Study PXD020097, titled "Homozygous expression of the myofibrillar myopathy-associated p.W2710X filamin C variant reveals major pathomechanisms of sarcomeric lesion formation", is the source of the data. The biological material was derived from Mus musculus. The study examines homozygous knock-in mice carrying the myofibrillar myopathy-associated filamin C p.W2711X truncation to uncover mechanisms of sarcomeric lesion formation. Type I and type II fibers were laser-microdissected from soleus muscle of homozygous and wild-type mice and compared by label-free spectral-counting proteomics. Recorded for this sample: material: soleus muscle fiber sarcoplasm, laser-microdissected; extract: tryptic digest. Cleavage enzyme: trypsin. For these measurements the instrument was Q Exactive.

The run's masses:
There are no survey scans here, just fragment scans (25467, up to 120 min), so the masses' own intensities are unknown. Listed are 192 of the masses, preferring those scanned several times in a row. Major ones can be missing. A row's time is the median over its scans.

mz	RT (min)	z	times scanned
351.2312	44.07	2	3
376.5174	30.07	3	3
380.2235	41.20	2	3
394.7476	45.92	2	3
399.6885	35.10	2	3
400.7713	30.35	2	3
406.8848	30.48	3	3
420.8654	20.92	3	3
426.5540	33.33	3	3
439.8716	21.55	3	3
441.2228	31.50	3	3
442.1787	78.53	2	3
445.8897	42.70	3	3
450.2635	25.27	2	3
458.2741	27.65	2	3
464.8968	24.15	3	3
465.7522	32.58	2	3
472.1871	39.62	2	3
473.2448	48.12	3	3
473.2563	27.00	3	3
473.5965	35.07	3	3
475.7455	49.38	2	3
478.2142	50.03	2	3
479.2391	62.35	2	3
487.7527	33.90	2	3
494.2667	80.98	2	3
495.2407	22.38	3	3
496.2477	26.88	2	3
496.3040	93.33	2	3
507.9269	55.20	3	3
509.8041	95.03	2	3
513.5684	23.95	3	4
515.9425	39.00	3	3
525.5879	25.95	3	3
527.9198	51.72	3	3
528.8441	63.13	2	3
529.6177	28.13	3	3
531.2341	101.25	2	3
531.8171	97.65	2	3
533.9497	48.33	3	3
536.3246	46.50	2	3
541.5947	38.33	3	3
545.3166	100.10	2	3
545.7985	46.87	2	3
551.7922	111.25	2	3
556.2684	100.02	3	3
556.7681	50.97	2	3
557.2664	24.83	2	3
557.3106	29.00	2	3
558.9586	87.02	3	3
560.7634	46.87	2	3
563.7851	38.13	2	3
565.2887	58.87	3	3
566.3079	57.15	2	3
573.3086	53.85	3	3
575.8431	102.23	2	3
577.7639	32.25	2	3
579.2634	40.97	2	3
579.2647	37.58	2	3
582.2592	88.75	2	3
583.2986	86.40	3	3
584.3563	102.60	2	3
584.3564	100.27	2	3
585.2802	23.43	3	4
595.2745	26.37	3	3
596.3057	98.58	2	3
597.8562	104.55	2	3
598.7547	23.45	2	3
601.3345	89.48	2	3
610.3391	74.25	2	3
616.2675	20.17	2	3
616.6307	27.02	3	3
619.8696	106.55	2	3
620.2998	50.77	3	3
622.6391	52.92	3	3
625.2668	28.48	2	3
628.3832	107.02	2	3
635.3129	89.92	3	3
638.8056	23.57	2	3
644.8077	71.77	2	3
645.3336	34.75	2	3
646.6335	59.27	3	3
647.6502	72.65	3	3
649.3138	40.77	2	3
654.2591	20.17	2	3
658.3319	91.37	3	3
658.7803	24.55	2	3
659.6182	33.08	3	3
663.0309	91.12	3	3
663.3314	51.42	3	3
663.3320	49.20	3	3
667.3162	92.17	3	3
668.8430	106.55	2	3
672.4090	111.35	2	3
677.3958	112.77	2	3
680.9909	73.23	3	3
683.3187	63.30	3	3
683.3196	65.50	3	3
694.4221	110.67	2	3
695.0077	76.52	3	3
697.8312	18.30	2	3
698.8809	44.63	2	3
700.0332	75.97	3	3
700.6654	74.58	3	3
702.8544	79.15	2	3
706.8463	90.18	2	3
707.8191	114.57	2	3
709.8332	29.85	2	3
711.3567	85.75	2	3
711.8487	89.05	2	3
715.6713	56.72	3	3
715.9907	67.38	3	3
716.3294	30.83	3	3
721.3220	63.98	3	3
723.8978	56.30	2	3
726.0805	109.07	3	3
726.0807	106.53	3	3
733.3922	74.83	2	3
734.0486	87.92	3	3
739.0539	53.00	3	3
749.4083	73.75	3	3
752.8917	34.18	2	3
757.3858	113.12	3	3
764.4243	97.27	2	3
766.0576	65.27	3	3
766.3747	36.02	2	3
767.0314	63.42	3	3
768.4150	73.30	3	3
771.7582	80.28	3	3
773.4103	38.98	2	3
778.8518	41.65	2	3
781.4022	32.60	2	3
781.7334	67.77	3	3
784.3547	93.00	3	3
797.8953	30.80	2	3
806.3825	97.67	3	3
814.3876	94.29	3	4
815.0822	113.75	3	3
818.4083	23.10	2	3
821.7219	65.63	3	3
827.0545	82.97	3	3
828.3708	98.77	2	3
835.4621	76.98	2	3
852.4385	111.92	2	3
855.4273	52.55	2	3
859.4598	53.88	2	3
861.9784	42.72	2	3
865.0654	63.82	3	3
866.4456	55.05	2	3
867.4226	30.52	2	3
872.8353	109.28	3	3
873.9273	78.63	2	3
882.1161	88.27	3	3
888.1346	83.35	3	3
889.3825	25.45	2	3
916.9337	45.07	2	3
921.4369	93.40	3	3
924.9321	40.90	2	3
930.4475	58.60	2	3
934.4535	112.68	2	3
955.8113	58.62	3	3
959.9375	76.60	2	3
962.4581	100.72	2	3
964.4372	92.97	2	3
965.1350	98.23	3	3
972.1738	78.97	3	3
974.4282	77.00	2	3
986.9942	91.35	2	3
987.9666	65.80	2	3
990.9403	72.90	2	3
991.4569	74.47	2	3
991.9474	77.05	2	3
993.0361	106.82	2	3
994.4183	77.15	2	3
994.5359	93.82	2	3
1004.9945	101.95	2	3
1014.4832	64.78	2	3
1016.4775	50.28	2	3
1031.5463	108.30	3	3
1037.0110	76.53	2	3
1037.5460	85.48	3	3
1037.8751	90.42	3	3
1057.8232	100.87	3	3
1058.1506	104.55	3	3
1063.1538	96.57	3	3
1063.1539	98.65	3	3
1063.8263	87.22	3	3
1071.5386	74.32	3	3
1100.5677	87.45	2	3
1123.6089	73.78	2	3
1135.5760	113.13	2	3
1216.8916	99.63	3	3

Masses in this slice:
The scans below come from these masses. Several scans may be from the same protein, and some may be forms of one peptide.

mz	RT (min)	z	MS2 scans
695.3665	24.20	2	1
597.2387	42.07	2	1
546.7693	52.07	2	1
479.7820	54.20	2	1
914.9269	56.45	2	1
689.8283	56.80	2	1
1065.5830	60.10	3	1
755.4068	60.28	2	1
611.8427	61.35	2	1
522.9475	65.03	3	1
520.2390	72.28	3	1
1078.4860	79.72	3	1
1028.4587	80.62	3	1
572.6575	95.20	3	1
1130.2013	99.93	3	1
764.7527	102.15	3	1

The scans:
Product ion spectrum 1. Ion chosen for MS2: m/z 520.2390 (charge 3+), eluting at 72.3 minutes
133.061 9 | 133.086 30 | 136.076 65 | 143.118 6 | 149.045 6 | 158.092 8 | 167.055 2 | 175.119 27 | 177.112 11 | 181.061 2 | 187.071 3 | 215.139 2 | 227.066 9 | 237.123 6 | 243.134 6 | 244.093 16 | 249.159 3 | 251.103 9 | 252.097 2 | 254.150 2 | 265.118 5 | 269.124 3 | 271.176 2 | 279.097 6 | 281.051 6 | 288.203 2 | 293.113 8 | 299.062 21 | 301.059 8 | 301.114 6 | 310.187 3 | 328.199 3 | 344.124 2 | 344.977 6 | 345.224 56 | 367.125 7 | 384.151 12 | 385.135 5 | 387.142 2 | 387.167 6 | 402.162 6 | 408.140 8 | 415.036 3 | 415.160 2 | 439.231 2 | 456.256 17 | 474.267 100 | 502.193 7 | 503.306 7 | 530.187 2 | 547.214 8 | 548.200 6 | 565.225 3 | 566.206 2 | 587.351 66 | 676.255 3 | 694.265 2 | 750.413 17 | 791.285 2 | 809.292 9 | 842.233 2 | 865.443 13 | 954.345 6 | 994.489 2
Assignment: DQGTYEDYLEGLR
Reliability: 99%
From: Myosin light chain 6B (Myl6b, Q8CI43)
Fragment annotation: 474.267 is y4 | 587.351 is y5 | 136.076 is Imm-Y | 345.224 is y3 | 175.119 is y1 | 750.413 is y6 | 456.256 is y4-H2O | 244.093 is b2 | 865.443 is y7 | 384.151 is b4-H2O | 251.103 is int DY-CO | 227.066 is b2-NH3 | 809.292 is b7 | 408.140 is int YED | 158.092 is y1-NH3 | 293.113 is int YE | 547.214 is b5-H2O | 954.345 is b8-H2O | 237.123 is int TY-CO | 548.200 is b5-NH3 | 402.162 is b4 | 243.134 is int LE | 279.097 is int DY | 301.114 is b3 | 265.118 is int TY | 385.135 is b4-NH3 | 328.199 is y3-NH3 | 676.255 is b6-H2O | 565.225 is b5 | 187.071 is int EG | 791.285 is b7-H2O | 994.489 is y8 | 215.139 is int LE-CO | 694.265 is b6 | 288.203 is y2 | 271.176 is y2-NH3

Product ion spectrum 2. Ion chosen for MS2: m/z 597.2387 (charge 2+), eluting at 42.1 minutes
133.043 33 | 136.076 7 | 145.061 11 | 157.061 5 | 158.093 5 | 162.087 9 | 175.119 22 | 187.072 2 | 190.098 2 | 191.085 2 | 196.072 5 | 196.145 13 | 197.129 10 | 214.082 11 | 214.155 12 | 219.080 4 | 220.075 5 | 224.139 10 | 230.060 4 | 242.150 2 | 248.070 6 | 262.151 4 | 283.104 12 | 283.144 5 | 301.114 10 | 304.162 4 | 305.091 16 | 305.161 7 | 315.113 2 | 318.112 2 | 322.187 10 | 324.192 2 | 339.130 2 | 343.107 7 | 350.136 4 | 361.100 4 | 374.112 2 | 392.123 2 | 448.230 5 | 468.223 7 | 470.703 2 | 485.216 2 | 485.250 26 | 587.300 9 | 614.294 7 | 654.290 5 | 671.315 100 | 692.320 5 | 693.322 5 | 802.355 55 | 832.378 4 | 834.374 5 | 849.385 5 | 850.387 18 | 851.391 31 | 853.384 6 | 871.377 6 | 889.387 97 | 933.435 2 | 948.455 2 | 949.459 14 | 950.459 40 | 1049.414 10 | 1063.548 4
Assignment: SGC[Carbamidomethyl]SMGEYFR
Reliability: 99%
From: ATP synthase F(1) complex subunit alpha, mitochondrial (Atp5f1a, Q03265)
Fragment annotation: 671.315 is y5 | 889.387 is y7 | 802.355 is y6 | 133.043 is Imm-C(cam) | 485.250 is y3 | 175.119 is y1 | 305.091 is b3 | 145.061 is b2 | 1049.414 is y8 | 322.187 is y2 | 614.294 is y4 | 305.161 is y2-NH3 | 468.223 is y3-NH3 | 136.076 is Imm-Y | 871.377 is y7-H2O | 248.070 is int C[Carbamidomethyl]S | 220.075 is int C[Carbamidomethyl]S-CO | 654.290 is y5-NH3 | 158.093 is y1-NH3 | 350.136 is int GEY | 230.060 is int C[Carbamidomethyl]S-H2O | 219.080 is int SM | 187.072 is int GE | 374.112 is b4-H2O | 191.085 is int SM-CO | 392.123 is b4 | 318.112 is int MGE

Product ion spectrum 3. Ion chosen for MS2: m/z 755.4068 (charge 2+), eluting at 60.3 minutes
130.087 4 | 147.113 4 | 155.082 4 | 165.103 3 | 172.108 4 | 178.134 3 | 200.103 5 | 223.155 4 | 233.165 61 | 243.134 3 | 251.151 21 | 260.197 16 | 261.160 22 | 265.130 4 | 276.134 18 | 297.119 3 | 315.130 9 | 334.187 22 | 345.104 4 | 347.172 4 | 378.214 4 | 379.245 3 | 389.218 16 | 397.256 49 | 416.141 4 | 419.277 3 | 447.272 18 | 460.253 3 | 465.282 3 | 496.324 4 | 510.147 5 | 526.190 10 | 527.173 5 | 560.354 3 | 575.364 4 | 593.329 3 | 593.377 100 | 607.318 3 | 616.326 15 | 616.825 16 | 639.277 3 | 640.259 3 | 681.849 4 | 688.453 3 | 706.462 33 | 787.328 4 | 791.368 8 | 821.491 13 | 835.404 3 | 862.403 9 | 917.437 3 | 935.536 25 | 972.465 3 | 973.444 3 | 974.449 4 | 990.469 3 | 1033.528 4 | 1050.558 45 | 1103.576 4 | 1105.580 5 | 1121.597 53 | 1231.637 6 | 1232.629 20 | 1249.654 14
Assignment: LFQADNDLPVHLK
Reliability: 99%
From: Cytochrome c oxidase subunit 7A1, mitochondrial (Cox7a1, P56392)
Fragment annotation: 593.377 is y5 | 233.165 is a2 | 1121.597 is y10 | 397.256 is y3 | 1050.558 is y9 | 706.462 is y6 | 935.536 is y8 | 334.187 is int PVH | 261.160 is b2 | 251.151 is int HL | 447.272 is int LPVH | 276.134 is int FQ | 260.197 is y2 | 389.218 is b3 | 616.825 is y11-H2O++ isotope | 616.326 is y11-H2O++ | 1249.654 is y11 | 821.491 is y7 | 315.130 is int QAD | 1231.637 is y11-H2O | 200.103 is int QA | 223.155 is int HL-CO | 172.108 is int QA-CO | 496.324 is y4 | 787.328 is b7-NH3 | 347.172 is int FQA | 1033.528 is y9-NH3 | 345.104 is int DND | 416.141 is int ADND | 147.113 is y1 | 1103.576 is y10-H2O | 130.087 is y1-NH3 | 379.245 is y3-H2O | 917.437 is b8 | 460.253 is b4

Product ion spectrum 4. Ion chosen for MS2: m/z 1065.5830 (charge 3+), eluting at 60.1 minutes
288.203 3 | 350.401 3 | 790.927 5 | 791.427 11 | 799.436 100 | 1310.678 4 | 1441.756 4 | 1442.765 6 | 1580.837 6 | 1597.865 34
Assignment: no peptide assigned

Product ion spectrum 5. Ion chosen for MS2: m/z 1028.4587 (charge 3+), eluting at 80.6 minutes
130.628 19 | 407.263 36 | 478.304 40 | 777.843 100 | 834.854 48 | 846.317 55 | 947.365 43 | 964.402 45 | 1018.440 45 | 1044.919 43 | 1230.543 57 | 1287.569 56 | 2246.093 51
Assignment: unidentified

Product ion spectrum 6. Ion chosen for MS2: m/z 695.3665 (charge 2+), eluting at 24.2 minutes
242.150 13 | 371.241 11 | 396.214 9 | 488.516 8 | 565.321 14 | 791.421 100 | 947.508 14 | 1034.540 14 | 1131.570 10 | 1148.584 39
Assignment: LQNSGVPEGHPVR
Reliability: 99%
From: Myopalladin (Mypn, Q5DTJ9)
Fragment annotation: 791.421 is y7 | 1148.584 is y11 | 947.508 is y9 | 1034.540 is y10 | 565.321 is y5 | 242.150 is b2 | 371.241 is y3 | 396.214 is y7++

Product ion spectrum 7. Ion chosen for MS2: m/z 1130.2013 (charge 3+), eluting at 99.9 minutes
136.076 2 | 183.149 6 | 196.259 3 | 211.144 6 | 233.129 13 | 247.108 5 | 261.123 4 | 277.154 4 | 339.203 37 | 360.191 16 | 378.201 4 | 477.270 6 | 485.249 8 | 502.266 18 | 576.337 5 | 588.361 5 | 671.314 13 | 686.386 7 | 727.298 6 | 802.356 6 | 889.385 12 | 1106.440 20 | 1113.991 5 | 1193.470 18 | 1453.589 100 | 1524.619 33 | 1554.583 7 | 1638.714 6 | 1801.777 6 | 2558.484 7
Against scan 2, this peptide measures about 2195.12 Da heavier. Shared peaks include that scan's y3, y5, y6 and y7.
Assignment: YTIVVSATASDAAPLQYLAPYSGC[Carbamidomethyl]SMGEYFR
Reliability: 90%
From: ATP synthase F(1) complex subunit alpha, mitochondrial (Atp5f1a, Q03265)
Fragment annotation: 1453.589 is y12 | 339.203 is int PLQ | 1524.619 is y13 | 1106.440 is y9 | 1193.470 is y10 | 502.266 is int PLQY | 360.191 is b3-H2O | 671.314 is y5 | 233.129 is int PY-CO | 889.385 is y7 | 485.249 is y3 | 686.386 is int PLQYLA | 802.356 is y6 | 727.298 is y12++ | 477.270 is b4 | 183.149 is int PL-CO | 211.144 is int PL | 247.108 is b2-H2O | 576.337 is b5 | 261.123 is int PY | 378.201 is b3 | 277.154 is int YL | 136.076 is Imm-Y

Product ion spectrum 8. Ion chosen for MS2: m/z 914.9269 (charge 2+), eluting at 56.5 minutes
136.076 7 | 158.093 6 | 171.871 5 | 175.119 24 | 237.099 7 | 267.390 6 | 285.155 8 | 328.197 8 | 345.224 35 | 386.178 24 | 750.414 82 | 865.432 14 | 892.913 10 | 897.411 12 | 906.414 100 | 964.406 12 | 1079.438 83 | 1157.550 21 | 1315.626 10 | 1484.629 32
Against scan 1, this peptide measures about 270.14 Da heavier. Shared peaks include that scan's y1, y3 and y6. Shifted by that mass: scan 1's b6 to 964.406 (b8 here), b7 to 1079.438 (b9 here).
Assignment: NRDQGTYEDYLEGLR
Reliability: 99%
From: Myosin light chain 6B (Myl6b, Q8CI43)
Fragment annotation: 906.414 is parent-NH3++ | 1079.438 is b9 | 750.414 is y6 | 345.224 is y3 | 1484.629 is b12 | 175.119 is y1 | 386.178 is b3 | 1157.550 is y9 | 964.406 is b8 | 1315.626 is y11 | 328.197 is y3-NH3 | 136.076 is Imm-Y | 158.093 is y1-NH3

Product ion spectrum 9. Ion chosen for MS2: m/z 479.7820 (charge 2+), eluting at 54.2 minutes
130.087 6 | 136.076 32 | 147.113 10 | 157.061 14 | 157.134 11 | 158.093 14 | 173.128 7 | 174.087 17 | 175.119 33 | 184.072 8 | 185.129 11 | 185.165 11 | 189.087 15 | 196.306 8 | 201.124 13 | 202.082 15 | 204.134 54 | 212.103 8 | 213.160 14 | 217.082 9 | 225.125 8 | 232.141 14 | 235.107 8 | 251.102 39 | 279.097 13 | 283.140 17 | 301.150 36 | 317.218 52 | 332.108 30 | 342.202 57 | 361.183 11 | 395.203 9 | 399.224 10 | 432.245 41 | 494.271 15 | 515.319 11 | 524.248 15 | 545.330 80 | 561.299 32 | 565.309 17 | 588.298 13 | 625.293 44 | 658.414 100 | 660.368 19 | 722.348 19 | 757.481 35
Assignment: NSVILDLGK
Reliability: 99%
From: Myopalladin (Mypn, Q5DTJ9)
Fragment annotation: 658.414 is y6 | 545.330 is y5 | 342.202 is int ILD | 204.134 is y2 | 317.218 is y3 | 432.245 is y4 | 301.150 is b3 | 757.481 is y7 | 174.087 is a2 | 283.140 is b3-H2O | 202.082 is b2 | 213.160 is int VI | 185.165 is int VI-CO | 399.224 is int LDLG | 147.113 is y1 | 184.072 is b2-H2O | 130.087 is y1-NH3

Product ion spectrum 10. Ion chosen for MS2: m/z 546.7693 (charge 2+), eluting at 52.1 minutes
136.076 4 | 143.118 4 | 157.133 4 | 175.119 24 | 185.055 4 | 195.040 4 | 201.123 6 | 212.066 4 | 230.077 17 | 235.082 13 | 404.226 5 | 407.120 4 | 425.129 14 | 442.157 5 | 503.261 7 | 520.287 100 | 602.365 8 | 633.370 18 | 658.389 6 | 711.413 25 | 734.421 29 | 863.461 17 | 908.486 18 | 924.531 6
Assignment: DNETIPFTR
Reliability: 99%
From: Myopalladin (Mypn, Q5DTJ9)
Fragment annotation: 520.287 is y4 | 734.421 is y6 | 175.119 is y1 | 633.370 is y5 | 863.461 is y7 | 230.077 is b2 | 503.261 is y4-NH3 | 442.157 is b4-H2O | 212.066 is b2-H2O

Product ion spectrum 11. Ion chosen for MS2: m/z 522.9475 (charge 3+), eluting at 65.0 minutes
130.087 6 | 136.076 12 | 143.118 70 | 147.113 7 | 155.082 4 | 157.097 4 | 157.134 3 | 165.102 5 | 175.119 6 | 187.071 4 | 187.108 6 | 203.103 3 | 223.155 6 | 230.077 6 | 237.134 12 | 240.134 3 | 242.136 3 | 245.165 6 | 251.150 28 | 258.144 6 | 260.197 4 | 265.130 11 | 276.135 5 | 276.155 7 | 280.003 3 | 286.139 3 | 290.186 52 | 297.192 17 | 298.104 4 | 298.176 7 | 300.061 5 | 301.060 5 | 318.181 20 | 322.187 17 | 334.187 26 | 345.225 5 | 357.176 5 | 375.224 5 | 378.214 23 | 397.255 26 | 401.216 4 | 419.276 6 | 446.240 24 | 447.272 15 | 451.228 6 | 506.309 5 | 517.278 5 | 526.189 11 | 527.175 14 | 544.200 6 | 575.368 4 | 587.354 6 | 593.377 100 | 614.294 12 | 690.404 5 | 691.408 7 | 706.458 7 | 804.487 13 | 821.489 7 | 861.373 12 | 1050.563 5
Compared with scan 3, the neutral mass is about 57.02 Da heavier. The peaks in common include scan 3's y1, y2, y3, y5, y6, y7 and y9. Moved by the same mass: scan 3's b2 to 318.181, b3 to 446.240, b4 to 517.278.
Assignment: [Carbamidomethyl]-LFQADNDLPVHLK
Reliability: 75%
From: Cytochrome c oxidase subunit 7A1, mitochondrial (Cox7a1, P56392), if the peptide is right
Fragment annotation: 593.377 is y5 | 143.118 is a1 | 290.186 is a2 | 251.150 is int HL | 397.255 is y3 | 334.187 is int PVH | 446.240 is b3 | 318.181 is b2 | 297.192 is y5++ | 447.272 is int LPVH | 861.373 is b7 | 237.134 is int VH | 614.294 is b5-H2O | 147.113 is y1 | 821.489 is y7 | 706.458 is y6 | 223.155 is int HL-CO | 230.077 is int DN | 130.087 is y1-NH3 | 1050.563 is y9 | 276.135 is int FQ | 345.225 is y6-NH3++ | 517.278 is b4 | 260.197 is y2 | 187.071 is int AD

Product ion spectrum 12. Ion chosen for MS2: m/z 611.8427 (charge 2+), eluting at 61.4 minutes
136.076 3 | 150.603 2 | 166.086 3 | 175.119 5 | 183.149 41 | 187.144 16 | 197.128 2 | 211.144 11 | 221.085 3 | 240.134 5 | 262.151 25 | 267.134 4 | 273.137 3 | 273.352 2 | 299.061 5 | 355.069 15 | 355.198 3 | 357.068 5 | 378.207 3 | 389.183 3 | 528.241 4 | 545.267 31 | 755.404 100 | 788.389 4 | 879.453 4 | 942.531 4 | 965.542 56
Assignment: ASVPIPIPADSR
Reliability: 99%
From: Myopalladin (Mypn, Q5DTJ9)
Fragment annotation: 755.404 is y7 | 965.542 is y9 | 183.149 is int PI-CO | 545.267 is y5 | 262.151 is y2 | 211.144 is int PI | 240.134 is b3-H2O | 175.119 is y1 | 528.241 is y5-NH3 | 378.207 is y7++ | 355.198 is b4 | 197.128 is int VP

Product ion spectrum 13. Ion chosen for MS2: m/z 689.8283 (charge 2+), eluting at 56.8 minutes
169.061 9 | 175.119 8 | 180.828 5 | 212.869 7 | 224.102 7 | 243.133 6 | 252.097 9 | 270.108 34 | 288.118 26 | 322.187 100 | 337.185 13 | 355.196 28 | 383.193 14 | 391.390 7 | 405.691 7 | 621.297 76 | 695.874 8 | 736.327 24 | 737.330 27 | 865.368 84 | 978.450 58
Assignment: EGTLIEDSPDFR
Reliability: 99%
From: Myopalladin (Mypn, Q5DTJ9)
Fragment annotation: 322.187 is y2 | 865.368 is y7 | 621.297 is y5 | 978.450 is y8 | 270.108 is b3-H2O | 288.118 is b3 | 736.327 is y6 | 383.193 is b4-H2O | 169.061 is b2-H2O | 175.119 is y1 | 243.133 is int IE

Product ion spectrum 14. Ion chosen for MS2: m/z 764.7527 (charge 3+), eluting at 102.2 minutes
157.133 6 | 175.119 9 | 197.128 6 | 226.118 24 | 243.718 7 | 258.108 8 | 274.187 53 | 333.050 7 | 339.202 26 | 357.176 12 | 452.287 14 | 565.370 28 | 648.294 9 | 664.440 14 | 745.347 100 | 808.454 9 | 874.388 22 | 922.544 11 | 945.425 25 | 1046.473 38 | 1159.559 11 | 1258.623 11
Assignment: IAEGVPQLLIVLTAEPSGDDVR
Reliability: 90%
From: Collagen alpha-3(VI) chain (Col6a3, E9PWQ3)
Fragment annotation: 745.347 is y7 | 274.187 is y2 | 1046.473 is y10 | 565.370 is int PQLLI | 339.202 is int PQL | 945.425 is y9 | 226.118 is int PQ | 874.388 is y8 | 664.440 is int PQLLIV | 452.287 is int PQLL | 357.176 is int AEGV | 1258.623 is y12 | 1159.559 is y11 | 175.119 is y1 | 808.454 is b8 | 648.294 is y6 | 258.108 is int AEG | 157.133 is a2 | 197.128 is int VP

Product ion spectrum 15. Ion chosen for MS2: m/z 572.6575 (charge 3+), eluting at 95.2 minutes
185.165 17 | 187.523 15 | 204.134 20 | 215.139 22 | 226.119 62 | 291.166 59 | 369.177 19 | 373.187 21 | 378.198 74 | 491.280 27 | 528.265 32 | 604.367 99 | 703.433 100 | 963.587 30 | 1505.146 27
Assignment: IEEGVPQFLVLISSGK
Reliability: 99%
From: Collagen alpha-3(VI) chain (Col6a3, E9PWQ3)
Fragment annotation: 703.433 is y7 | 604.367 is y6 | 378.198 is y4 | 226.119 is int PQ | 291.166 is y3 | 528.265 is b5 | 963.587 is y9 | 491.280 is y5 | 215.139 is a2 | 373.187 is int PQF | 204.134 is y2

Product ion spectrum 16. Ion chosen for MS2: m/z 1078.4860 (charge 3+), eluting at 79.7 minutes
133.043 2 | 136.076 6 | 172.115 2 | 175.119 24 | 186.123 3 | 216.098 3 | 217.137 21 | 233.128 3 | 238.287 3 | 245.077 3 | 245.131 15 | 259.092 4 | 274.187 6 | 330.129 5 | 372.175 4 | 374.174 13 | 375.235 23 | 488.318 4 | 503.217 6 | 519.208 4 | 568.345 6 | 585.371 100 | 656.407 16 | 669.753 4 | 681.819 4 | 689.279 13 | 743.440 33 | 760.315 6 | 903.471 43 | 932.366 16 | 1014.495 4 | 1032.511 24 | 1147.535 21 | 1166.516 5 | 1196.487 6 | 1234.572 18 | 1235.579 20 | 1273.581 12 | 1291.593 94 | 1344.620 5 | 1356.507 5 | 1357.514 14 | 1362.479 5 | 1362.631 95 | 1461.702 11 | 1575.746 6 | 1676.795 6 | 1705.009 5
Assignment: no peptide assigned

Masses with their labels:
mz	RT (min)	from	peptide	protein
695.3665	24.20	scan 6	LQNSGVPEGHPVR	Mypn
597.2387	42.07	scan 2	SGC[Carbamidomethyl]SMGEYFR	Atp5f1a
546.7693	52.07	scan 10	DNETIPFTR	Mypn
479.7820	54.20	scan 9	NSVILDLGK	Mypn
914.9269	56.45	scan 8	NRDQGTYEDYLEGLR	Myl6b
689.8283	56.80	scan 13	EGTLIEDSPDFR	Mypn
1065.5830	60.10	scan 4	unknown	-
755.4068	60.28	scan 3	LFQADNDLPVHLK	Cox7a1
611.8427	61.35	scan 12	ASVPIPIPADSR	Mypn
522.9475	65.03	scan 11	[Carbamidomethyl]-LFQADNDLPVHLK (uncertain)	Cox7a1, if the peptide is right
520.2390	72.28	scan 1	DQGTYEDYLEGLR	Myl6b
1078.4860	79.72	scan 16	unknown	-
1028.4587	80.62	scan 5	unknown	-
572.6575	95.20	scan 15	IEEGVPQFLVLISSGK	Col6a3
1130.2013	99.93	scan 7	YTIVVSATASDAAPLQYLAPYSGC[Carbamidomethyl]SMGEYFR	Atp5f1a
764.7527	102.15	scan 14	IAEGVPQLLIVLTAEPSGDDVR	Col6a3

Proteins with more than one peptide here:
- Scans 1 and 8: 2 peptides of Myosin light chain 6B (Myl6b, Q8CI43). These scans cover residues 136-150 of its 207 residues.
- Scans 2 and 7: 2 peptides of ATP synthase F(1) complex subunit alpha, mitochondrial (Atp5f1a, Q03265). These scans cover residues 271-301 of its 553 residues.
- Scans 6, 9, 10, 12 and 13: 5 peptides of Myopalladin (Mypn, Q5DTJ9). These scans cover residues 207-218, 468-479, 877-885, 1173-1185 and 1203-1211 of its 1315 residues.
- Scans 14 and 15: 2 peptides of Collagen alpha-3(VI) chain (Col6a3, E9PWQ3). These scans cover residues 1125-1146 and 1329-1344 of its 3284 residues.